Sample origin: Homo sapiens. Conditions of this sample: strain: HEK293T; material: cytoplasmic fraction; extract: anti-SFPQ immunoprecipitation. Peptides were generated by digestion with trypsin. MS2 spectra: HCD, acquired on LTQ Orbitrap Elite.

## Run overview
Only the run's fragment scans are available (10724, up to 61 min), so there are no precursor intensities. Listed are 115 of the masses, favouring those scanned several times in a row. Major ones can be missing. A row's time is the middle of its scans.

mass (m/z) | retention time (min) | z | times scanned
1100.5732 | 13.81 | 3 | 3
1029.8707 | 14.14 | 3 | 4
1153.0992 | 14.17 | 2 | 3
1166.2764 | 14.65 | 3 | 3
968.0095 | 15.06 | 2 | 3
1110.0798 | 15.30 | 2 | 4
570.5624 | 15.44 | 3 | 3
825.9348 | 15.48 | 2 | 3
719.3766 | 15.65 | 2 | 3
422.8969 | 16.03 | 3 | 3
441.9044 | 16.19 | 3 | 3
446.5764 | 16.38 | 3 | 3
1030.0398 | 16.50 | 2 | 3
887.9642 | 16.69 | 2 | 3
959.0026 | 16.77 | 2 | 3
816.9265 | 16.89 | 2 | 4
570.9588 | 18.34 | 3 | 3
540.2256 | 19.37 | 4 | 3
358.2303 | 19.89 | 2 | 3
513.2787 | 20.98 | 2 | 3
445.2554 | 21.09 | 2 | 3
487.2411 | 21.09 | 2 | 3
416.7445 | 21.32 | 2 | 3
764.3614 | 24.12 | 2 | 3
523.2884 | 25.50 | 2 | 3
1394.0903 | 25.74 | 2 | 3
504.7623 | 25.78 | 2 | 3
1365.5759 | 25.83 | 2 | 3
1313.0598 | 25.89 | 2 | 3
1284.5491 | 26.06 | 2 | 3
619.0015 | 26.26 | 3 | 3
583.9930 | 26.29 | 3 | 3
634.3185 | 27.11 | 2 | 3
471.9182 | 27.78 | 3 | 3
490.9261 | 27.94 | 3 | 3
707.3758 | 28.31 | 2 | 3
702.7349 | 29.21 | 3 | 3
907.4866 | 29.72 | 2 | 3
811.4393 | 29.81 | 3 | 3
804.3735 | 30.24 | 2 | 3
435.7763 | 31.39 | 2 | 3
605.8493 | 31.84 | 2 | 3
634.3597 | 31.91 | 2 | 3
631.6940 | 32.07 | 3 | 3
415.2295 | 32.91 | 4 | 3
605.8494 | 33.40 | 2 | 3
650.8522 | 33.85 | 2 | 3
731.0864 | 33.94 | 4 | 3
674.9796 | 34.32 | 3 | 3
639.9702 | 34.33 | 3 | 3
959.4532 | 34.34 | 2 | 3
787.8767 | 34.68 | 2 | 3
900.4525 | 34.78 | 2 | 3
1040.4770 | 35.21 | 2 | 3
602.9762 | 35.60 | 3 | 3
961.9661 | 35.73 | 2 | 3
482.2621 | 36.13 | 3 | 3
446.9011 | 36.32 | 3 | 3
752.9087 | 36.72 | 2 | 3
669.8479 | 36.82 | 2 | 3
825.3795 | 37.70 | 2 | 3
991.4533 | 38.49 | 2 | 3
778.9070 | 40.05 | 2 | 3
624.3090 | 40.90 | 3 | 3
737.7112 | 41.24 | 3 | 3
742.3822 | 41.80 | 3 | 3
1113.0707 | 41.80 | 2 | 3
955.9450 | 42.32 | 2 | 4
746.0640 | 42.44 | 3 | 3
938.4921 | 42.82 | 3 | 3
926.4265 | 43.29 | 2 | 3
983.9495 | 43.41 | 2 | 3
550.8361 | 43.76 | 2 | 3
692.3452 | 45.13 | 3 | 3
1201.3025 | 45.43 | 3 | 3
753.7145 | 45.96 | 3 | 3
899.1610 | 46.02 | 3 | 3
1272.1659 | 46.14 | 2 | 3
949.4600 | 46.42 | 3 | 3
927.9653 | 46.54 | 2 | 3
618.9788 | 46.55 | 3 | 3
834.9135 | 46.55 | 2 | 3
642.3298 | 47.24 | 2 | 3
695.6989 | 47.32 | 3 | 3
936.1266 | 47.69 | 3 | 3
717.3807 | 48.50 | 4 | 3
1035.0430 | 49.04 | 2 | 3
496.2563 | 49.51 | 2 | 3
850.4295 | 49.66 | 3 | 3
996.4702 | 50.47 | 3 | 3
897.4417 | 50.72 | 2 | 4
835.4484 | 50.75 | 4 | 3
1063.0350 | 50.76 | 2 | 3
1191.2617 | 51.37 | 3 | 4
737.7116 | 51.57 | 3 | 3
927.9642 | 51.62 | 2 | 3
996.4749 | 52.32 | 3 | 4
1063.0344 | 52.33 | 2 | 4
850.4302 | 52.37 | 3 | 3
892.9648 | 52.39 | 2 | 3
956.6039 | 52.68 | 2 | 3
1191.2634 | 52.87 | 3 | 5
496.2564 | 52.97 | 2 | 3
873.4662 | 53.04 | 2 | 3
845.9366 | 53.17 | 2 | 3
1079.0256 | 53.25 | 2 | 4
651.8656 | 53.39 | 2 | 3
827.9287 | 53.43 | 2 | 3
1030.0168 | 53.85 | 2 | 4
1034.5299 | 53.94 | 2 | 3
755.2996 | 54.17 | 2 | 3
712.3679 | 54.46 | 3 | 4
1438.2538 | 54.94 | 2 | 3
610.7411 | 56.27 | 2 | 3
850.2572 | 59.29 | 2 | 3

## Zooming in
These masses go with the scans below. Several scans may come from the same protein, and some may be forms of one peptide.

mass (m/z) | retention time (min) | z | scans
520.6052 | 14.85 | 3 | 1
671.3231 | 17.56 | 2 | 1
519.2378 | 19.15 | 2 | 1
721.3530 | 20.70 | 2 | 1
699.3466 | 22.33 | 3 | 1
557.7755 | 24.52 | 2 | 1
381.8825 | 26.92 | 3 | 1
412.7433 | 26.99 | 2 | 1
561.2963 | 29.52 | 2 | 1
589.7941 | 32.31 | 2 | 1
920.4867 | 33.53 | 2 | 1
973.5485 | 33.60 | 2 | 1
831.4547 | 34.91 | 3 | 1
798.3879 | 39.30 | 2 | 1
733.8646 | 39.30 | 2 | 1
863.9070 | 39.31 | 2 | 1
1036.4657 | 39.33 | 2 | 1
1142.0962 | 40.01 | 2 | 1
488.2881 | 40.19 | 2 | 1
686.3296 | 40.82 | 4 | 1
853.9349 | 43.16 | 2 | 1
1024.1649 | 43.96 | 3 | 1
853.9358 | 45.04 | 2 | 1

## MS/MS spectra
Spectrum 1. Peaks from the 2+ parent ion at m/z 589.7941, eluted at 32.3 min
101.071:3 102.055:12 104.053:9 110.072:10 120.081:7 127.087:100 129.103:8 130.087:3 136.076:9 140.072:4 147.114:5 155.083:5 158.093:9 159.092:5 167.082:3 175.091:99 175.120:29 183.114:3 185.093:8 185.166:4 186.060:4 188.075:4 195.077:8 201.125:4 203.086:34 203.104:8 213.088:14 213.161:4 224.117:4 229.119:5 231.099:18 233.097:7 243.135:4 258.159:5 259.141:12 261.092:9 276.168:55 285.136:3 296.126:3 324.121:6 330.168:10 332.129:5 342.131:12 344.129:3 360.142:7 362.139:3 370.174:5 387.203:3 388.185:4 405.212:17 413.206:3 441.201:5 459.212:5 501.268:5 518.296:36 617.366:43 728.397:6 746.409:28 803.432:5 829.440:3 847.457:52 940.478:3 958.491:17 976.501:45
Interpretation: AMETEVLETR
Assignment confidence: 0.99
Source protein: Cleavage stimulation factor subunit 2 tau variant (CSTF2T, Q9H0L4)
Fragment assignments:
* 175.120 = y1
* 276.168 = y2
* 405.212 = y3
* 518.296 = y4
* 617.366 = y5
* 746.409 = y6
* 847.457 = y7
* 976.501 = y8
* 203.086 = b2
* 332.129 = b3
* 158.093 = y1-NH3
* 258.159 = y2-H2O
* 259.141 = y2-NH3
* 387.203 = y3-H2O
* 388.185 = y3-NH3
* 501.268 = y4-NH3
* 728.397 = y6-H2O
* 829.440 = y7-H2O
* 958.491 = y8-H2O
* 175.091 = a2
* 185.166 = internal VL-CO
* 201.125 = internal EV-CO
* 203.104 = internal ET-CO
* 213.088 = internal ET-H2O
* 213.161 = internal VL
* 229.119 = internal EV
* 231.099 = internal ET
* 233.097 = internal ME-CO
* 243.135 = internal LE
* 261.092 = internal ME
* 330.168 = internal TEV
* 342.131 = internal ETE-H2O
* 344.129 = internal MET-H2O
* 360.142 = internal ETE
* 362.139 = internal MET
* 459.212 = internal ETEV
* 102.055 = imm. E
* 104.053 = imm. M

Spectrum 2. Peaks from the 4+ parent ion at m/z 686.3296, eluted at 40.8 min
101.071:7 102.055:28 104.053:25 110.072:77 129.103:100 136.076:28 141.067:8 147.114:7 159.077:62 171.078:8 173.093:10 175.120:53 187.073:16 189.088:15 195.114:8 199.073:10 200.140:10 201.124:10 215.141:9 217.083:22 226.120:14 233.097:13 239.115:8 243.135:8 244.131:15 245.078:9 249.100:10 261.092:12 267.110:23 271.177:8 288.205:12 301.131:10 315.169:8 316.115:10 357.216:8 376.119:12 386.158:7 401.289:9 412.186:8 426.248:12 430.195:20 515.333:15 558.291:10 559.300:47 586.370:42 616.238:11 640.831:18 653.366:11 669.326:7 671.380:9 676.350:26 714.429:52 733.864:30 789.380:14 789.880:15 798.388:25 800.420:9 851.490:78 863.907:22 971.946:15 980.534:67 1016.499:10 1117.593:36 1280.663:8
Interpretation: DAKDKLESEMEDAYHEHQANLLR
Assignment confidence: 0.99
Source protein: Splicing factor, proline- and glutamine-rich (SFPQ, P23246)
Fragment assignments:
* 175.120 = y1
* 288.205 = y2
* 401.289 = y3
* 515.333 = y4
* 586.370 = y5
* 714.429 = y6
* 851.490 = y7
* 426.248 = y7++
* 980.534 = y8
* 1117.593 = y9
* 559.300 = y9++
* 1280.663 = y10
* 640.831 = y10++
* 676.350 = y11++
* 733.864 = y12++
* 798.388 = y13++
* 863.907 = y14++
* 971.946 = y16++
* 187.073 = b2
* 315.169 = b3
* 430.195 = b4
* 558.291 = b5
* 671.380 = b6
* 800.420 = b7
* 1016.499 = b9
* 271.177 = y2-NH3
* 789.380 = y13-H2O++
* 789.880 = y13-NH3++
* 412.186 = b4-H2O
* 653.366 = b6-H2O
* 159.077 = a2
* 189.088 = internal ES-CO
* 199.073 = internal ES-H2O
* 200.140 = internal AK
* 215.141 = internal LE-CO
* 217.083 = internal ES
* 233.097 = internal EM-CO
* 239.115 = internal HE-CO
* 243.135 = internal LE
* 244.131 = internal KD
* 245.078 = internal ED
* 249.100 = internal HE-H2O
* 261.092 = internal EM
* 267.110 = internal HE
* 301.131 = internal YH
* 316.115 = internal EDA
* 357.216 = internal DKL
* 376.119 = internal MED
* 101.071 = imm. Q
* 102.055 = imm. E
* 104.053 = imm. M
* 110.072 = imm. H
* 136.076 = imm. Y

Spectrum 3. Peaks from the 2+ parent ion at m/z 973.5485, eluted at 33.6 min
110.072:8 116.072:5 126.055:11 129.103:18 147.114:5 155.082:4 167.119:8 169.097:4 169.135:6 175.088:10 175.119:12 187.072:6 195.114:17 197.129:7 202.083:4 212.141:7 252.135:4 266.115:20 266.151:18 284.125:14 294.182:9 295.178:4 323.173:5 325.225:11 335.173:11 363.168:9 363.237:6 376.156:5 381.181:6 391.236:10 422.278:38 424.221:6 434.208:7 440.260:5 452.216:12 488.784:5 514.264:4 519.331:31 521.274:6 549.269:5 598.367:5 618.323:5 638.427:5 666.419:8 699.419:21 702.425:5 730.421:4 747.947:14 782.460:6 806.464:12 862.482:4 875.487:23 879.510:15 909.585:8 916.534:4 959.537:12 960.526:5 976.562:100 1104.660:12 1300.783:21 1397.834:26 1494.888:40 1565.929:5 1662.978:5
Interpretation: EGPPAPPPVKPPPSPVNIR
Assignment confidence: 0.99
Source protein: WAS/WASL-interacting protein family member 2 (WIPF2, Q8TF74)
Fragment assignments:
* 175.119 = y1
* 598.367 = y5
* 782.460 = y7
* 879.510 = y8
* 976.562 = y9
* 488.784 = y9++
* 1104.660 = y10
* 1300.783 = y12
* 1397.834 = y13
* 699.419 = y13++
* 1494.888 = y14
* 747.947 = y14++
* 1565.929 = y15
* 1662.978 = y16
* 187.072 = b2
* 284.125 = b3
* 381.181 = b4
* 452.216 = b5
* 549.269 = b6
* 862.482 = y8-NH3
* 959.537 = y9-NH3
* 266.115 = b3-H2O
* 363.168 = b4-H2O
* 434.208 = b5-H2O
* 424.221 = a5
* 521.274 = a6
* 155.082 = internal GP
* 167.119 = internal PP-CO
* 169.097 = internal PA
* 169.135 = internal PV-CO
* 195.114 = internal PP
* 197.129 = internal PV
* 252.135 = internal GPP
* 266.151 = internal PPA
* 294.182 = internal PPV
* 323.173 = internal GPPA
* 325.225 = internal PVK
* 391.236 = internal PPPV
* 422.278 = internal PPVK
* 519.331 = internal PPPVK

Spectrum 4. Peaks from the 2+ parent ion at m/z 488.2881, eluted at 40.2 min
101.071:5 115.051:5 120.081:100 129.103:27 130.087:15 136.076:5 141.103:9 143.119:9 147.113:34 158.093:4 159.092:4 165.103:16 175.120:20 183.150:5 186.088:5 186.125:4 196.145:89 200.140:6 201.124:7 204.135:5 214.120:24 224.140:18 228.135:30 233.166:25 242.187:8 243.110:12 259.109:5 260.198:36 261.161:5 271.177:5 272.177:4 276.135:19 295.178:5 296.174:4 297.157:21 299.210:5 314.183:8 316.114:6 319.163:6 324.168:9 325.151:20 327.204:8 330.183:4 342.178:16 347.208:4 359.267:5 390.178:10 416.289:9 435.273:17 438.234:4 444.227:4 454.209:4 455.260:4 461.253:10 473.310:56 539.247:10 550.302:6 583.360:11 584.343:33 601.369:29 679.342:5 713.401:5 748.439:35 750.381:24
Interpretation: GGLFQGGVLK
Assignment confidence: 0.99
Source protein: WAS/WASL-interacting protein family member 2 (WIPF2, Q8TF74)
Fragment assignments:
* 147.113 = y1
* 260.198 = y2
* 359.267 = y3
* 416.289 = y4
* 473.310 = y5
* 601.369 = y6
* 748.439 = y7
* 115.051 = b2
* 228.135 = b3
* 129.103 = y1-H2O
* 130.087 = y1-NH3
* 242.187 = y2-H2O
* 584.343 = y6-NH3
* 200.140 = a3
* 158.093 = internal QG-CO
* 186.088 = internal QG
* 214.120 = internal GGV
* 233.166 = internal LF-CO
* 243.110 = internal QGG
* 261.161 = internal LF
* 276.135 = internal FQ
* 327.204 = internal GGVL
* 342.178 = internal QGGV
* 390.178 = internal FQGG
* 101.071 = imm. Q
* 120.081 = imm. F

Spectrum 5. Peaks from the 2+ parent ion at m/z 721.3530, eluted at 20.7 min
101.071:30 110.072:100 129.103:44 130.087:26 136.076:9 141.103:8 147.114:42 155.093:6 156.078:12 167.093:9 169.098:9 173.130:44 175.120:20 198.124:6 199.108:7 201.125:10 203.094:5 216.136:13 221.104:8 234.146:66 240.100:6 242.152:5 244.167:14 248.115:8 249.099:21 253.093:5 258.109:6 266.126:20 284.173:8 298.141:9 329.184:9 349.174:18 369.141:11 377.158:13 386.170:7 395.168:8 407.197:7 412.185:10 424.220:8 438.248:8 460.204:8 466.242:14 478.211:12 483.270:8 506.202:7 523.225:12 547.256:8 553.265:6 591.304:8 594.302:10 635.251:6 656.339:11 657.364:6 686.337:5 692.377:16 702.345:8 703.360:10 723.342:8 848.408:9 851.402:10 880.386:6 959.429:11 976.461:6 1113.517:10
Interpretation: SLQHQEQLEDSK
Assignment confidence: 0.99
Source protein: Protein PIMREG (PIMREG, Q9BSJ6)
Fragment assignments:
* 147.114 = y1
* 234.146 = y2
* 349.174 = y3
* 478.211 = y4
* 591.304 = y5
* 848.408 = y7
* 976.461 = y8
* 1113.517 = y9
* 201.125 = b2
* 329.184 = b3
* 466.242 = b4
* 594.302 = b5
* 723.342 = b6
* 851.402 = b7
* 129.103 = y1-H2O
* 130.087 = y1-NH3
* 216.136 = y2-H2O
* 460.204 = y4-H2O
* 702.345 = y6-NH3
* 959.429 = y8-NH3
* 173.130 = a2
* 438.248 = a4
* 240.100 = internal QE-H2O
* 242.152 = internal LQ
* 258.109 = internal QE
* 266.126 = internal QH
* 377.158 = internal HQE-H2O
* 386.170 = internal QEQ
* 395.168 = internal HQE
* 523.225 = internal QHQE
* 101.071 = imm. Q
* 110.072 = imm. H

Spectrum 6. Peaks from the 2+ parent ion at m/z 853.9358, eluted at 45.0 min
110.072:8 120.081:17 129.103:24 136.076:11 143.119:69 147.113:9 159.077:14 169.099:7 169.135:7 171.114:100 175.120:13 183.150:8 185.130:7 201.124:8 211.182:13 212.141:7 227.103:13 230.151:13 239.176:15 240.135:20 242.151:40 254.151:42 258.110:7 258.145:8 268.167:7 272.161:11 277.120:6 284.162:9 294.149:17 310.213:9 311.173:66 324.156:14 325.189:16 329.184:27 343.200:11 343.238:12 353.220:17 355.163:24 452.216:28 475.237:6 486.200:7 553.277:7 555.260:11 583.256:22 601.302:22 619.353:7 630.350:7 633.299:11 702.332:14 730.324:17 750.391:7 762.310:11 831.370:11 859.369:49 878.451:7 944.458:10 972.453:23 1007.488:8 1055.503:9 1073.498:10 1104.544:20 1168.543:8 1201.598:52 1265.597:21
Interpretation: AVASLPPEQMFELM(+15.99)K
Assignment confidence: 0.98
Source protein: Cleavage stimulation factor subunit 2 tau variant (CSTF2T, Q9H0L4) (or a close relative)
Fragment assignments:
* 147.113 = y1
* 294.149 = y2
* 1168.543 = y9
* 1265.597 = y10
* 633.299 = y10++
* 171.114 = b2
* 242.151 = b3
* 329.184 = b4
* 129.103 = y1-H2O
* 230.151 = y2-CH4SO
* 277.120 = y2-NH3
* 343.238 = y3-CH4SO
* 750.391 = y6-CH4SO
* 878.451 = y7-CH4SO
* 1104.544 = y9-CH4SO
* 1201.598 = y10-CH4SO
* 601.302 = y10-CH4SO++
* 311.173 = b4-H2O
* 1007.488 = b10-NH3
* 143.119 = a2
* 240.135 = internal VAS-H2O
* 254.151 = internal ASL-H2O
* 258.145 = internal VAS
* 272.161 = internal ASL
* 324.156 = internal PPE
* 355.163 = internal PEQ
* 452.216 = internal PPEQ
* 583.256 = internal PPEQM
* 730.324 = internal PPEQMF
* 120.081 = imm. F

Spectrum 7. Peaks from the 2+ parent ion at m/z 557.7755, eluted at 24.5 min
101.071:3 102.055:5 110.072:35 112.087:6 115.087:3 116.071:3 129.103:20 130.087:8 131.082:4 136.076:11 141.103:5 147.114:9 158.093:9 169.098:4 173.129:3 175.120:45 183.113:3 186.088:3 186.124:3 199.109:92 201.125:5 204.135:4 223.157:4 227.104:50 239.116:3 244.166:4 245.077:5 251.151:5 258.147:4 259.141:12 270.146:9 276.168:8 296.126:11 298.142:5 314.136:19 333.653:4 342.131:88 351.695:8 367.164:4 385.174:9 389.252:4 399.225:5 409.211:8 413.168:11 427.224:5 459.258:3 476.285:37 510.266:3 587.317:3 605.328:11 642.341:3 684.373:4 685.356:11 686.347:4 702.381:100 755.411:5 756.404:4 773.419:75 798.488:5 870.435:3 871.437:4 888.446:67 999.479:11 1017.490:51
Interpretation: PEDAPESITR
Assignment confidence: 0.99
Source protein: Cleavage stimulation factor subunit 2 tau variant (CSTF2T, Q9H0L4)
Fragment assignments:
* 175.120 = y1
* 276.168 = y2
* 389.252 = y3
* 476.285 = y4
* 605.328 = y5
* 702.381 = y6
* 351.695 = y6++
* 773.419 = y7
* 888.446 = y8
* 1017.490 = y9
* 227.104 = b2
* 342.131 = b3
* 413.168 = b4
* 158.093 = y1-NH3
* 259.141 = y2-NH3
* 459.258 = y4-NH3
* 587.317 = y5-H2O
* 684.373 = y6-H2O
* 685.356 = y6-NH3
* 755.411 = y7-H2O
* 870.435 = y8-H2O
* 999.479 = y9-H2O
* 199.109 = a2
* 314.136 = a3
* 385.174 = a4
* 141.103 = internal AP-CO
* 169.098 = internal AP
* 173.129 = internal SI-CO
* 183.113 = internal SI-H2O
* 201.125 = internal SI
* 245.077 = internal ED
* 298.142 = internal APE
* 427.224 = internal PESI
* 102.055 = imm. E
* 112.087 = imm. R-NH3

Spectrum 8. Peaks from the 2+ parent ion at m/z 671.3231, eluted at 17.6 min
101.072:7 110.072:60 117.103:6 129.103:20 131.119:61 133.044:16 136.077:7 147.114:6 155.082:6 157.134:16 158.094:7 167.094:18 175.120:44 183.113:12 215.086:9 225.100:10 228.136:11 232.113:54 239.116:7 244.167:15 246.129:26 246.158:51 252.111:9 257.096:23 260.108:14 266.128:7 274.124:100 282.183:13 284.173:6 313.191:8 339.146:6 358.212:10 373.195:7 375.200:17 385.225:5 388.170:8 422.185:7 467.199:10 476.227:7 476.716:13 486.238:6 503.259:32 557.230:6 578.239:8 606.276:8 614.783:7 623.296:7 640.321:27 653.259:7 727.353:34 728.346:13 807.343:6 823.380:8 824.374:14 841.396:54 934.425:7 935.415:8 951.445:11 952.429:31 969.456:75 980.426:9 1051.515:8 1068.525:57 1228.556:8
Interpretation: LC(+57.02)VQNSHQEAR
Assignment confidence: 0.99
Source protein: Cleavage stimulation factor subunit 2 tau variant (CSTF2T, Q9H0L4)
Fragment assignments:
* 175.120 = y1
* 246.158 = y2
* 375.200 = y3
* 503.259 = y4
* 640.321 = y5
* 727.353 = y6
* 841.396 = y7
* 969.456 = y8
* 1068.525 = y9
* 1228.556 = y10
* 614.783 = y10++
* 274.124 = b2
* 373.195 = b3
* 158.094 = y1-NH3
* 486.238 = y4-NH3
* 623.296 = y5-NH3
* 823.380 = y7-H2O
* 824.374 = y7-NH3
* 951.445 = y8-H2O
* 952.429 = y8-NH3
* 476.227 = y8-H2O++
* 476.716 = y8-NH3++
* 246.129 = a2
* 225.100 = internal SH
* 228.136 = internal VQ
* 232.113 = internal C(+57.02)V-CO
* 260.108 = internal C(+57.02)V
* 266.128 = internal HQ
* 339.146 = internal NSH
* 388.170 = internal C(+57.02)VQ
* 467.199 = internal QNSH
* 101.072 = imm. Q
* 110.072 = imm. H
* 133.044 = imm. C(cam)

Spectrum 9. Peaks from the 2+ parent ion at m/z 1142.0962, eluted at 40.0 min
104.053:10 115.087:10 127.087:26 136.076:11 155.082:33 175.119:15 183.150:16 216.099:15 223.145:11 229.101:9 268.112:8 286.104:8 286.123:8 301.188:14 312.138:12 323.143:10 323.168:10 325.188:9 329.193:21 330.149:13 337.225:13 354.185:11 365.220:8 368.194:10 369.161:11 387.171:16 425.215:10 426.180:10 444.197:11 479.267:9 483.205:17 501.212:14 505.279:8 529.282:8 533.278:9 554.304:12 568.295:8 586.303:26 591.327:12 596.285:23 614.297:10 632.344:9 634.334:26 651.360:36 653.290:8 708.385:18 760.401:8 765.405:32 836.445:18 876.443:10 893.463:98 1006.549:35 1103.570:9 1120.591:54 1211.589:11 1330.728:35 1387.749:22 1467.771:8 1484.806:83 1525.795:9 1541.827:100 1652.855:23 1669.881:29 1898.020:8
Interpretation: GPMTGGIQGPGPINIGAGGPPQGPR
Assignment confidence: 0.99
Source protein: Cleavage stimulation factor subunit 2 tau variant (CSTF2T, Q9H0L4)
Fragment assignments:
* 175.119 = y1
* 329.193 = y3
* 554.304 = y5
* 651.360 = y6
* 708.385 = y7
* 765.405 = y8
* 836.445 = y9
* 893.463 = y10
* 1006.549 = y11
* 1120.591 = y12
* 1330.728 = y14
* 1387.749 = y15
* 1484.806 = y16
* 1541.827 = y17
* 1669.881 = y18
* 155.082 = b2
* 286.123 = b3
* 387.171 = b4
* 444.197 = b5
* 501.212 = b6
* 614.297 = b7
* 634.334 = y6-NH3
* 876.443 = y10-NH3
* 1103.570 = y12-NH3
* 1467.771 = y16-NH3
* 1652.855 = y18-NH3
* 268.112 = b3-H2O
* 369.161 = b4-H2O
* 426.180 = b5-H2O
* 483.205 = b6-H2O
* 596.285 = b7-H2O
* 127.087 = a2
* 586.303 = a7
* 216.099 = internal TGG
* 229.101 = internal PM
* 312.138 = internal PMT-H2O
* 325.188 = internal PIN
* 330.149 = internal PMT
* 365.220 = internal PGPI
* 479.267 = internal PGPIN
* 104.053 = imm. M

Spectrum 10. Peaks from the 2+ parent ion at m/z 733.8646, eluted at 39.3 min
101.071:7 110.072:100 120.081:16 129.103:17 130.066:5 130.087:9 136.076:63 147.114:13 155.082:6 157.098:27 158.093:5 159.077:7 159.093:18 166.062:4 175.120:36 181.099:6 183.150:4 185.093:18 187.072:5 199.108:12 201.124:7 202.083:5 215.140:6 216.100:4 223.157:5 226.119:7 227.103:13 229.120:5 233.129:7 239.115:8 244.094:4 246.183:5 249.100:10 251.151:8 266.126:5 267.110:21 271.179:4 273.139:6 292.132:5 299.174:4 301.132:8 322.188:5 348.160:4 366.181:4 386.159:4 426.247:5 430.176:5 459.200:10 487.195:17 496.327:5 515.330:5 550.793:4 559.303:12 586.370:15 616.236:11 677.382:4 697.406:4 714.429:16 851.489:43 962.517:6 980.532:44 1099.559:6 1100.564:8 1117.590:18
Compared with scan 2, this peptide measures about 1275.57 Da lighter. Shared peaks include scan 2's y4, y5, y6, y7, y7++, y8, y9 and y9++.
Interpretation: DAYHEHQANLLR
Assignment confidence: 0.99
Source protein: Splicing factor, proline- and glutamine-rich (SFPQ, P23246)
Fragment assignments:
* 175.120 = y1
* 515.330 = y4
* 586.370 = y5
* 714.429 = y6
* 851.489 = y7
* 426.247 = y7++
* 980.532 = y8
* 1117.590 = y9
* 559.303 = y9++
* 187.072 = b2
* 487.195 = b4
* 616.236 = b5
* 158.093 = y1-NH3
* 271.179 = y2-NH3
* 697.406 = y6-NH3
* 962.517 = y8-H2O
* 1100.564 = y9-NH3
* 159.077 = a2
* 459.200 = a4
* 239.115 = internal HE-CO
* 249.100 = internal HE-H2O
* 266.126 = internal HQ
* 267.110 = internal HE
* 299.174 = internal ANL
* 301.132 = internal YH
* 430.176 = internal YHE
* 101.071 = imm. Q
* 110.072 = imm. H
* 136.076 = imm. Y

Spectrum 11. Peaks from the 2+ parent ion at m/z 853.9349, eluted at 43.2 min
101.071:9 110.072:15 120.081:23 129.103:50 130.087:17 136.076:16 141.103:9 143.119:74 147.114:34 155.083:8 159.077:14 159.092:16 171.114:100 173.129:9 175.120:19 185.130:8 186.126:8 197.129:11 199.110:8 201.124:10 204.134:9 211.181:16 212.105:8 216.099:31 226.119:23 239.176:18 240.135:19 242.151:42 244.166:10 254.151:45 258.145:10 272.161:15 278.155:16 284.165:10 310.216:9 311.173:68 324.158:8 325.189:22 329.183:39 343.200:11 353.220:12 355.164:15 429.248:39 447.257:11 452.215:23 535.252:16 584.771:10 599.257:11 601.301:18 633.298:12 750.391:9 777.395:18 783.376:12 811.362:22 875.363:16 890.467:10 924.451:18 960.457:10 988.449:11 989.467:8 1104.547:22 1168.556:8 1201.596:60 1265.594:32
The same precursor as scan 6, but 2 min earlier. A modification may sit on another residue here, which would move the fragments between the two sites. Recurring here: that scan's b2, b3, b4, y1, y10 and y10++.
Interpretation: AVASLPPEQM(+15.99)FELMK
Assignment confidence: 0.98
Source protein: Cleavage stimulation factor subunit 2 tau variant (CSTF2T, Q9H0L4) (or a close relative)
Fragment assignments:
* 147.114 = y1
* 278.155 = y2
* 584.771 = y9++
* 1265.594 = y10
* 633.298 = y10++
* 171.114 = b2
* 242.151 = b3
* 329.183 = b4
* 129.103 = y1-H2O
* 130.087 = y1-NH3
* 750.391 = y6-CH4SO
* 1104.547 = y9-CH4SO
* 1201.596 = y10-CH4SO
* 601.301 = y10-CH4SO++
* 311.173 = b4-H2O
* 143.119 = a2
* 240.135 = internal VAS-H2O
* 254.151 = internal ASL-H2O
* 258.145 = internal VAS
* 272.161 = internal ASL
* 324.158 = internal PPE
* 355.164 = internal PEQ
* 452.215 = internal PPEQ
* 101.071 = imm. Q
* 120.081 = imm. F

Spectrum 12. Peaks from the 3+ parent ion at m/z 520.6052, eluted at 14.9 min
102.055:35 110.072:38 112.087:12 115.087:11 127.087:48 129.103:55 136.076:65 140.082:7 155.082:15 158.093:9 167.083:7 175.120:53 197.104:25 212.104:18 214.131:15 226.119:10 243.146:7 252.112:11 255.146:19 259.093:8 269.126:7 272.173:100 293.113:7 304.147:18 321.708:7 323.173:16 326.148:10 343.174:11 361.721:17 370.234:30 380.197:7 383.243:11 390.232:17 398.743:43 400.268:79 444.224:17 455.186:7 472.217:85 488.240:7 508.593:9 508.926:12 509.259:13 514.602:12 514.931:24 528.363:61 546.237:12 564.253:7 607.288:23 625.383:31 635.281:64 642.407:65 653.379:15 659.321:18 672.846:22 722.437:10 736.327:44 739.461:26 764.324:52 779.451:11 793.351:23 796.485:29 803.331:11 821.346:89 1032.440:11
Interpretation: GREEYEGPNKKPR
Assignment confidence: 0.99
Source protein: Splicing factor, proline- and glutamine-rich (SFPQ, P23246)
Fragment assignments:
* 175.120 = y1
* 272.173 = y2
* 400.268 = y3
* 528.363 = y4
* 642.407 = y5
* 321.708 = y5++
* 739.461 = y6
* 370.234 = y6++
* 796.485 = y7
* 398.743 = y7++
* 214.131 = b2
* 343.174 = b3
* 472.217 = b4
* 635.281 = b5
* 764.324 = b6
* 821.346 = b7
* 1032.440 = b9
* 158.093 = y1-NH3
* 255.146 = y2-NH3
* 383.243 = y3-NH3
* 625.383 = y5-NH3
* 722.437 = y6-NH3
* 361.721 = y6-NH3++
* 779.451 = y7-NH3
* 390.232 = y7-NH3++
* 197.104 = b2-NH3
* 326.148 = b3-NH3
* 455.186 = b4-NH3
* 803.331 = b7-H2O
* 444.224 = a4
* 607.288 = a5
* 736.327 = a6
* 793.351 = a7
* 514.602 = prec-H2O+++
* 514.931 = prec-NH3+++
* 127.087 = internal GP-CO
* 155.082 = internal GP
* 212.104 = internal PN
* 243.146 = internal NK
* 259.093 = internal EE
* 269.126 = internal GPN
* 293.113 = internal EY
* 102.055 = imm. E
* 112.087 = imm. R-NH3
* 136.076 = imm. Y

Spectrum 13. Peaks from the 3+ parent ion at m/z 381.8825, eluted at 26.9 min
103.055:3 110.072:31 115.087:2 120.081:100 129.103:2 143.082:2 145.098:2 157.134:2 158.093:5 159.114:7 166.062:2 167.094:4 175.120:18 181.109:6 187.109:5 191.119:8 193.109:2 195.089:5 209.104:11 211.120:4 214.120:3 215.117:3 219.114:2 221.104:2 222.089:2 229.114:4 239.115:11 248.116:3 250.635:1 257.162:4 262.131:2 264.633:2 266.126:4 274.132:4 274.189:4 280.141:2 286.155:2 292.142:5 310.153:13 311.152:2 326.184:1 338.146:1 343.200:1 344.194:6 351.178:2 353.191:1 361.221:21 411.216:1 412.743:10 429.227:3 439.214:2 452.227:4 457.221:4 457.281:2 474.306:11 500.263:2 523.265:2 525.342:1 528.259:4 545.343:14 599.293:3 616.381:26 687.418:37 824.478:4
Interpretation: FATHAAALSVR
Assignment confidence: 0.99
Source protein: Splicing factor, proline- and glutamine-rich (SFPQ, P23246)
Fragment assignments:
* 175.120 = y1
* 274.189 = y2
* 361.221 = y3
* 474.306 = y4
* 545.343 = y5
* 616.381 = y6
* 687.418 = y7
* 824.478 = y8
* 412.743 = y8++
* 219.114 = b2
* 457.221 = b4
* 229.114 = b4++
* 528.259 = b5
* 264.633 = b5++
* 599.293 = b6
* 158.093 = y1-NH3
* 257.162 = y2-NH3
* 344.194 = y3-NH3
* 457.281 = y4-NH3
* 439.214 = b4-H2O
* 191.119 = a2
* 429.227 = a4
* 500.263 = a5
* 115.087 = internal AA-CO
* 143.082 = internal AA
* 159.114 = internal SV-CO
* 181.109 = internal HA-CO
* 187.109 = internal SV
* 209.104 = internal HA
* 211.120 = internal TH-CO
* 214.120 = internal AAA
* 221.104 = internal TH-H2O
* 239.115 = internal TH
* 280.141 = internal HAA
* 292.142 = internal ATH-H2O
* 310.153 = internal ATH
* 343.200 = internal AALS
* 351.178 = internal HAAA
* 110.072 = imm. H
* 120.081 = imm. F

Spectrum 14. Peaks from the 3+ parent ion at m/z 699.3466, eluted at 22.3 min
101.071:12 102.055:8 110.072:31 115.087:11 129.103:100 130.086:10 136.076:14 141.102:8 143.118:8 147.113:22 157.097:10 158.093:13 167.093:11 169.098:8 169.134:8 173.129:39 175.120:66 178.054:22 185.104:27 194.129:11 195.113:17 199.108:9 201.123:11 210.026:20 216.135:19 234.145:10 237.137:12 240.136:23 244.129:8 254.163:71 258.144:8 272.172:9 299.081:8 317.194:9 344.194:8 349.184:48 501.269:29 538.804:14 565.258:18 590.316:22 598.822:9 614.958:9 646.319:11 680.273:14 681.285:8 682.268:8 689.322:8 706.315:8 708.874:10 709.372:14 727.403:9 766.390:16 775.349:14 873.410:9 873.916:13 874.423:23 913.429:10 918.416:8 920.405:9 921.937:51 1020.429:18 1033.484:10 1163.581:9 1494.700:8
Interpretation: PRPPVSAASGRPQDDTDSSR
Assignment confidence: 0.90
Source protein: WAS/WASL-interacting protein family member 2 (WIPF2, Q8TF74)
Fragment assignments:
* 175.120 = y1
* 349.184 = y3
* 565.258 = y5
* 1020.429 = y9
* 775.349 = y15++
* 873.410 = y17++
* 921.937 = y18++
* 614.958 = y18+++
* 254.163 = b2
* 538.804 = b11++
* 708.874 = b14++
* 766.390 = b15++
* 874.423 = b17++
* 158.093 = y1-NH3
* 913.429 = y18-NH3++
* 237.137 = b2-NH3
* 240.136 = internal VSA-H2O
* 258.144 = internal VSA
* 101.071 = imm. Q
* 709.372 = b14++ isotope
* 873.916 = y17++ isotope

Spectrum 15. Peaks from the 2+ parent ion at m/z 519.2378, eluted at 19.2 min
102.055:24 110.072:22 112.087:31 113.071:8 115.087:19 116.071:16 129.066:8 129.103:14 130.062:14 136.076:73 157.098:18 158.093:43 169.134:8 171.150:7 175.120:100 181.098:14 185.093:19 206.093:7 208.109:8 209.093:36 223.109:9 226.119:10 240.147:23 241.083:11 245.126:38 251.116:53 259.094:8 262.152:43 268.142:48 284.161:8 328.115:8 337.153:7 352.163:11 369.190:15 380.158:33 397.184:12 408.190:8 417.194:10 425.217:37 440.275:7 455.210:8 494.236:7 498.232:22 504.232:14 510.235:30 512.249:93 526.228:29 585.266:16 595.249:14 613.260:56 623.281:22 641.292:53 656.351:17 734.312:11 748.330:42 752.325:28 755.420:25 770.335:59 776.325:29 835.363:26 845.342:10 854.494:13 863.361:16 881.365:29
Interpretation: (-17.03)-QREESYSR
Assignment confidence: 0.99
Source protein: Splicing factor, proline- and glutamine-rich (SFPQ, P23246)
Fragment assignments:
* 175.120 = y1
* 262.152 = y2
* 425.217 = y3
* 512.249 = y4
* 641.292 = y5
* 770.335 = y6
* 268.142 = b2
* 397.184 = b3
* 526.228 = b4
* 613.260 = b5
* 776.325 = b6
* 863.361 = b7
* 158.093 = y1-NH3
* 245.126 = y2-NH3
* 408.190 = y3-NH3
* 494.236 = y4-H2O
* 623.281 = y5-H2O
* 752.325 = y6-H2O
* 455.210 = y7-NH3++
* 251.116 = b2-NH3
* 380.158 = b3-NH3
* 595.249 = b5-H2O
* 845.342 = b7-H2O
* 240.147 = a2
* 369.190 = a3
* 498.232 = a4
* 585.266 = a5
* 748.330 = a6
* 835.363 = a7
* 510.235 = prec-H2O++
* 241.083 = internal EE-H2O
* 259.094 = internal EE
* 102.055 = imm. E
* 112.087 = imm. R-NH3
* 136.076 = imm. Y

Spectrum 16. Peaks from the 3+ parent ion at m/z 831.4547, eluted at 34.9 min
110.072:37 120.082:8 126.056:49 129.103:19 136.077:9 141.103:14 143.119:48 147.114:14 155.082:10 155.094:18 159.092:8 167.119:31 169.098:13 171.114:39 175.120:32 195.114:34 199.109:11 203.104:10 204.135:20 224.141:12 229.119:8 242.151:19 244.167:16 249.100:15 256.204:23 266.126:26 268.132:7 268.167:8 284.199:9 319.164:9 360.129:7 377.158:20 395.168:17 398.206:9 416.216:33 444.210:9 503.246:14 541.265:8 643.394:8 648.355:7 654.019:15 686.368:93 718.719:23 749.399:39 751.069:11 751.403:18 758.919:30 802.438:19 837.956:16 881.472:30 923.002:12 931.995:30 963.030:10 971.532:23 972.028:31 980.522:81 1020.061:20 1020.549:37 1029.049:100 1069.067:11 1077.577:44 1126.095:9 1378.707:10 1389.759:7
Interpretation: GLAPPPPTSASPSLLSNRPPPPARD
Assignment confidence: 0.90
Source protein: WAS/WASL-interacting protein family member 2 (WIPF2, Q8TF74)
Fragment assignments:
* 749.399 = y7
* 758.919 = y14++
* 802.438 = y15++
* 837.956 = y16++
* 881.472 = y17++
* 931.995 = y18++
* 980.522 = y19++
* 1029.049 = y20++
* 1077.577 = y21++
* 1126.095 = y22++
* 751.069 = y22+++
* 171.114 = b2
* 242.151 = b3
* 1069.067 = y21-NH3++
* 224.141 = b3-H2O
* 143.119 = a2
* 141.103 = internal AP-CO
* 167.119 = internal PP-CO
* 169.098 = internal AP
* 195.114 = internal PP
* 199.109 = internal PT
* 444.210 = internal PTSAS
* 541.265 = internal PPTSAS
* 751.403 = y22+++ isotope

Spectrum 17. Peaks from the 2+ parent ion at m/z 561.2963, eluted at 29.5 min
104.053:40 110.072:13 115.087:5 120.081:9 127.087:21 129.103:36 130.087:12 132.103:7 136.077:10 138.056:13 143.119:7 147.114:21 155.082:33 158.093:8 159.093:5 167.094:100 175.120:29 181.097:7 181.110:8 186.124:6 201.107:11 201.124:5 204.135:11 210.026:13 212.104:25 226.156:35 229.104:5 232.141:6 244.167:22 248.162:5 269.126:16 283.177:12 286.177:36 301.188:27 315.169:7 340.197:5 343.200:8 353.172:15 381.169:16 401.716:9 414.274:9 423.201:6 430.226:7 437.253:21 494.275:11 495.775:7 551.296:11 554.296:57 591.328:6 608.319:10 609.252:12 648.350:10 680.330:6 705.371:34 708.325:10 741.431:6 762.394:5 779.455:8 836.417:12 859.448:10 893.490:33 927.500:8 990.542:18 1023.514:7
Interpretation: MPGGPKPGGGPGL
Assignment confidence: 0.99
Source protein: Splicing factor, proline- and glutamine-rich (SFPQ, P23246)
Fragment assignments:
* 132.103 = y1
* 286.177 = y3
* 343.200 = y4
* 554.296 = y7
* 893.490 = y11
* 990.542 = y12
* 495.775 = y12++
* 229.104 = b2
* 836.417 = b10
* 353.172 = b8-NH3++
* 201.107 = a2
* 212.104 = internal PGG
* 269.126 = internal PGGG
* 283.177 = internal GPK
* 340.197 = internal GGPK
* 423.201 = internal PGGGPG
* 437.253 = internal PGGPK
* 494.275 = internal PKPGGG
* 104.053 = imm. M

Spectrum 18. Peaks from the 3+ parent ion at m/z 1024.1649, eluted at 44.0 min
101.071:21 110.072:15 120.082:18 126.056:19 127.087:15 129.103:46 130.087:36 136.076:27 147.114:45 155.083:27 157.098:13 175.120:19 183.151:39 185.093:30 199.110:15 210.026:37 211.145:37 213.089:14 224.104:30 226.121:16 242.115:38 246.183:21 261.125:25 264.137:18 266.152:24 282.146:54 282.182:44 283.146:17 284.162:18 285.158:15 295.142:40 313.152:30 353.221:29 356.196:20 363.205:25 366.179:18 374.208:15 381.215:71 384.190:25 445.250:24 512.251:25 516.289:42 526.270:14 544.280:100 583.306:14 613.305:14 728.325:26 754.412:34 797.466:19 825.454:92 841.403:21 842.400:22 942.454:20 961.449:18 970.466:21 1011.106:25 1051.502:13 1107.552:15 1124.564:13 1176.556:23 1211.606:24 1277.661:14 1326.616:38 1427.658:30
Interpretation: not identified

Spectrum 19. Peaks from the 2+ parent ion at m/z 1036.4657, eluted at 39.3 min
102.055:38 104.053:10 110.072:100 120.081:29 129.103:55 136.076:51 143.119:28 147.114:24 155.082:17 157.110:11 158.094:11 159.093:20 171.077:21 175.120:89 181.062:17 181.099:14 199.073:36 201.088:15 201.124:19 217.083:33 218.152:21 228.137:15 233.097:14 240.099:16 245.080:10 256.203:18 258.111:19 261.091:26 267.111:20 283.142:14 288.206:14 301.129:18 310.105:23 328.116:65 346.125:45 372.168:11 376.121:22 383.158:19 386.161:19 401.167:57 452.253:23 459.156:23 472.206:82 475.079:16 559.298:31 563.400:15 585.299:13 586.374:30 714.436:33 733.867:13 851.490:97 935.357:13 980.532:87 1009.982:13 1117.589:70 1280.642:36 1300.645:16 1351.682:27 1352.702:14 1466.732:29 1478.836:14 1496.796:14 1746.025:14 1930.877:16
Against scan 10, this peptide measures about 605.20 Da heavier. Recurring here: that scan's y1, y5, y6, y7, y8, y9 and y9++.
Interpretation: ESEMEDAYHEHQANLLR
Assignment confidence: 0.99
Source protein: Splicing factor, proline- and glutamine-rich (SFPQ, P23246)
Fragment assignments:
* 175.120 = y1
* 288.206 = y2
* 586.374 = y5
* 714.436 = y6
* 851.490 = y7
* 980.532 = y8
* 1117.589 = y9
* 559.298 = y9++
* 1280.642 = y10
* 1351.682 = y11
* 1466.732 = y12
* 733.867 = y12++
* 217.083 = b2
* 346.125 = b3
* 157.110 = y1-H2O
* 158.094 = y1-NH3
* 199.073 = b2-H2O
* 328.116 = b3-H2O
* 459.156 = b4-H2O
* 102.055 = a1
* 228.137 = internal NL
* 233.097 = internal EM-CO
* 245.080 = internal ED
* 261.091 = internal EM
* 267.111 = internal HE
* 301.129 = internal YH
* 372.168 = internal AYH
* 376.121 = internal MED
* 104.053 = imm. M
* 110.072 = imm. H
* 136.076 = imm. Y

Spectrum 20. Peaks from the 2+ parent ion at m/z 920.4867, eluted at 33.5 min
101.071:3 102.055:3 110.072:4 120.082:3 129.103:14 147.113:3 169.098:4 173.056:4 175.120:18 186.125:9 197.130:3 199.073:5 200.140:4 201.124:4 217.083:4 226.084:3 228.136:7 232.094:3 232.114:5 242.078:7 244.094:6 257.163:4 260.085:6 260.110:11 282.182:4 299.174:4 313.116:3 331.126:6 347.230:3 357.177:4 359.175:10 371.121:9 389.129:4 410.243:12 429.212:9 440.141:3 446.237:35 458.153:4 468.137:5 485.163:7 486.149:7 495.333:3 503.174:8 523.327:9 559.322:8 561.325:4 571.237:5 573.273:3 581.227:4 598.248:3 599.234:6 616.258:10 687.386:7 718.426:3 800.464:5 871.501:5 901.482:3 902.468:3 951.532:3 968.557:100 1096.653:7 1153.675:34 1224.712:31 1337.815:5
Interpretation: DGSENLAGKPALQIPSSR
Assignment confidence: 0.99
Source protein: WAS/WASL-interacting protein family member 2 (WIPF2, Q8TF74)
Fragment assignments:
* 175.120 = y1
* 446.237 = y4
* 559.322 = y5
* 687.386 = y6
* 800.464 = y7
* 871.501 = y8
* 968.557 = y9
* 1096.653 = y10
* 1153.675 = y11
* 1224.712 = y12
* 173.056 = b2
* 260.085 = b3
* 389.129 = b4
* 503.174 = b5
* 616.258 = b6
* 429.212 = y4-NH3
* 951.532 = y9-NH3
* 242.078 = b3-H2O
* 371.121 = b4-H2O
* 485.163 = b5-H2O
* 486.149 = b5-NH3
* 598.248 = b6-H2O
* 599.234 = b6-NH3
* 232.094 = a3
* 169.098 = internal PA
* 186.125 = internal GK
* 199.073 = internal SE-H2O
* 200.140 = internal NL-CO
* 217.083 = internal SE
* 226.084 = internal EN-H2O
* 228.136 = internal NL
* 244.094 = internal EN
* 257.163 = internal AGK
* 282.182 = internal PAL
* 299.174 = internal NLA
* 313.116 = internal SEN-H2O
* 331.126 = internal SEN
* 357.177 = internal ENL
* 410.243 = internal PALQ
* 523.327 = internal PALQI
* 101.071 = imm. Q
* 102.055 = imm. E

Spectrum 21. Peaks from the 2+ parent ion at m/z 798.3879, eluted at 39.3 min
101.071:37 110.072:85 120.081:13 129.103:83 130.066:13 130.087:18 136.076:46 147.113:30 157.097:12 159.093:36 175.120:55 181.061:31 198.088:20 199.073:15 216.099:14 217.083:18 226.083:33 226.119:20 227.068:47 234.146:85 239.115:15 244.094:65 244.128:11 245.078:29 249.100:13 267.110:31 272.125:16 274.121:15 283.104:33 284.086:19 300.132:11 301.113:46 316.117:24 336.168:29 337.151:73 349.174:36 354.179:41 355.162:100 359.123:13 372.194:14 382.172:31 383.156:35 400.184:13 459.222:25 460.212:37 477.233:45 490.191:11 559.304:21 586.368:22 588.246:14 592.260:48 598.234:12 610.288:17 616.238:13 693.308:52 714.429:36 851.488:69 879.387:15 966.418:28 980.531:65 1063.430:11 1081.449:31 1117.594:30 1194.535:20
Relative to scan 10, this peptide measures about 129.05 Da heavier. Shared peaks include scan 10's y1, y5, y6, y7, y8, y9 and y9++. Shifted by that mass: scan 10's b2 to 316.117 (b3 here), b4 to 616.238 (b5 here).
Interpretation: EDAYHEHQANLLR
Assignment confidence: 0.99
Source protein: Splicing factor, proline- and glutamine-rich (SFPQ, P23246)
Fragment assignments:
* 175.120 = y1
* 586.368 = y5
* 714.429 = y6
* 851.488 = y7
* 980.531 = y8
* 1117.594 = y9
* 559.304 = y9++
* 245.078 = b2
* 316.117 = b3
* 616.238 = b5
* 227.068 = b2-H2O
* 1063.430 = b9-H2O
* 217.083 = a2
* 588.246 = a5
* 101.071 = imm. Q
* 110.072 = imm. H
* 136.076 = imm. Y

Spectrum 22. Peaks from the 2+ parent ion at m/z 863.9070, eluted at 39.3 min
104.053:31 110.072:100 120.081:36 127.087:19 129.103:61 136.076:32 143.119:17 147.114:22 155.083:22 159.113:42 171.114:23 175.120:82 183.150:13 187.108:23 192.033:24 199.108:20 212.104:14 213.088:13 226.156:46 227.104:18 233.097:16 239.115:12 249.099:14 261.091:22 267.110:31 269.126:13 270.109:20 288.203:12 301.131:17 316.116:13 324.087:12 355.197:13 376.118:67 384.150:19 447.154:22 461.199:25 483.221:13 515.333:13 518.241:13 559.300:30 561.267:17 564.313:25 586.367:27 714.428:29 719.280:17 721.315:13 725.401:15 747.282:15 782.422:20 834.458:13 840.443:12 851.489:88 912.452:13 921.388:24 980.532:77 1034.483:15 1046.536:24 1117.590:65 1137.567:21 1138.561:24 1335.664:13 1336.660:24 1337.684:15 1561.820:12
Compared with scan 21, the neutral mass is about 131.04 Da heavier. Shared peaks include that scan's y1, y5, y6, y7, y8, y9 and y9++. Moved by the same mass: that scan's b2 to 376.118 (b3 here), b3 to 447.154 (b4 here), b5 to 747.282 (b6 here).
Interpretation: MEDAYHEHQANLLR
Assignment confidence: 0.99
Source protein: Splicing factor, proline- and glutamine-rich (SFPQ, P23246)
Fragment assignments:
* 175.120 = y1
* 288.203 = y2
* 515.333 = y4
* 586.367 = y5
* 714.428 = y6
* 851.489 = y7
* 980.532 = y8
* 1117.590 = y9
* 559.300 = y9++
* 261.091 = b2
* 376.118 = b3
* 447.154 = b4
* 747.282 = b6
* 834.458 = y7-NH3
* 233.097 = a2
* 719.280 = a6
* 239.115 = internal HE-CO
* 249.099 = internal HE-H2O
* 267.110 = internal HE
* 301.131 = internal YH
* 316.116 = internal EDA
* 104.053 = imm. M
* 110.072 = imm. H
* 136.076 = imm. Y

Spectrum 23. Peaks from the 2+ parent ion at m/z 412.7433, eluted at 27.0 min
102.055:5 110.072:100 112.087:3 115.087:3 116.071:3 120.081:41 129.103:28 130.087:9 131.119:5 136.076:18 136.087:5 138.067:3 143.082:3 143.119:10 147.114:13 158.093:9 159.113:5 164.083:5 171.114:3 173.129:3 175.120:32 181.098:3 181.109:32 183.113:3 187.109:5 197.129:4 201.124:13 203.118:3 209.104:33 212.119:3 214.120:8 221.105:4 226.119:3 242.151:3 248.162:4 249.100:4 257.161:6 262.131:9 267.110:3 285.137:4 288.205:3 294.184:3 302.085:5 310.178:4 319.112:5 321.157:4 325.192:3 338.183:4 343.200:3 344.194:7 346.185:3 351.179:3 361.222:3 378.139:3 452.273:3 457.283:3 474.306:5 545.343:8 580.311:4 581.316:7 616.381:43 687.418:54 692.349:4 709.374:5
Compared with scan 13, the neutral mass is about 319.15 Da lighter. Recurring here: scan 13's y1, y3, y4, y5, y6 and y7. Shifted by that mass: scan 13's b5 to 209.104 (b2 here).
Interpretation: HAAALSVR
Assignment confidence: 0.99
Source protein: Splicing factor, proline- and glutamine-rich (SFPQ, P23246)
Fragment assignments:
* 175.120 = y1
* 361.222 = y3
* 474.306 = y4
* 545.343 = y5
* 616.381 = y6
* 687.418 = y7
* 209.104 = b2
* 351.179 = b4
* 158.093 = y1-NH3
* 257.161 = y2-NH3
* 344.194 = y3-NH3
* 457.283 = y4-NH3
* 262.131 = b3-H2O
* 181.109 = a2
* 115.087 = internal AA-CO
* 143.082 = internal AA
* 159.113 = internal SV-CO
* 173.129 = internal LS-CO
* 183.113 = internal LS-H2O
* 187.109 = internal SV
* 201.124 = internal LS
* 214.120 = internal AAA
* 343.200 = internal AALS
* 110.072 = imm. H
* 112.087 = imm. R-NH3

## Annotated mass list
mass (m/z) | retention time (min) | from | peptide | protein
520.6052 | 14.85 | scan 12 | GREEYEGPNKKPR | SFPQ
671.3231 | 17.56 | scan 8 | LC(+57.02)VQNSHQEAR | CSTF2T
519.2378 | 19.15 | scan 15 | (-17.03)-QREESYSR | SFPQ
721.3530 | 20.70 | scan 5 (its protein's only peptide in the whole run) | SLQHQEQLEDSK | PIMREG (rests on one peptide)
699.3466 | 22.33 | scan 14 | PRPPVSAASGRPQDDTDSSR | WIPF2
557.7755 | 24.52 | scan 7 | PEDAPESITR | CSTF2T
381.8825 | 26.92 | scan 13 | FATHAAALSVR | SFPQ
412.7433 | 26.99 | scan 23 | HAAALSVR | SFPQ
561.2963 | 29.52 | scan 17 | MPGGPKPGGGPGL | SFPQ
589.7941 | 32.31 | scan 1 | AMETEVLETR | CSTF2T
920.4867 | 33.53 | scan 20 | DGSENLAGKPALQIPSSR | WIPF2
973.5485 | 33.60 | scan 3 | EGPPAPPPVKPPPSPVNIR | WIPF2
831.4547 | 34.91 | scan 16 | GLAPPPPTSASPSLLSNRPPPPARD | WIPF2
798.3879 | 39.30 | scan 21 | EDAYHEHQANLLR | SFPQ
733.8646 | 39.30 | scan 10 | DAYHEHQANLLR | SFPQ
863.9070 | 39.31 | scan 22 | MEDAYHEHQANLLR | SFPQ
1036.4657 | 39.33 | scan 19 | ESEMEDAYHEHQANLLR | SFPQ
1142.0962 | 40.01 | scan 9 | GPMTGGIQGPGPINIGAGGPPQGPR | CSTF2T
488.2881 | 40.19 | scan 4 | GGLFQGGVLK | WIPF2
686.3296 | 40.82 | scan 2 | DAKDKLESEMEDAYHEHQANLLR | SFPQ
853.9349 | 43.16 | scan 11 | AVASLPPEQM(+15.99)FELMK | CSTF2T (or a close relative)
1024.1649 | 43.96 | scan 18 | unlabelled | -
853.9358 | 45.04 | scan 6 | AVASLPPEQMFELM(+15.99)K | CSTF2T (or a close relative)

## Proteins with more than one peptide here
- Scans 1, 6, 7, 8, 9 and 11: 5 peptides of Cleavage stimulation factor subunit 2 tau variant (CSTF2T, Q9H0L4). These scans cover residues 121-145, 149-159, 422-431 and 469-493 of its 616 residues. 1 of the peptides could also come from a close relative.
- Scans 2, 10, 12, 13, 15, 17, 19, 21, 22 and 23: 10 peptides of Splicing factor, proline- and glutamine-rich (SFPQ, P23246). These scans cover residues 212-224, 366-376, 514-536, 592-599 and 694-706 of its 707 residues.
- Scans 3, 4, 14, 16 and 20: 5 peptides of WAS/WASL-interacting protein family member 2 (WIPF2, Q8TF74). These scans cover residues 85-94, 102-119, 123-142, 222-240 and 293-317 of its 440 residues.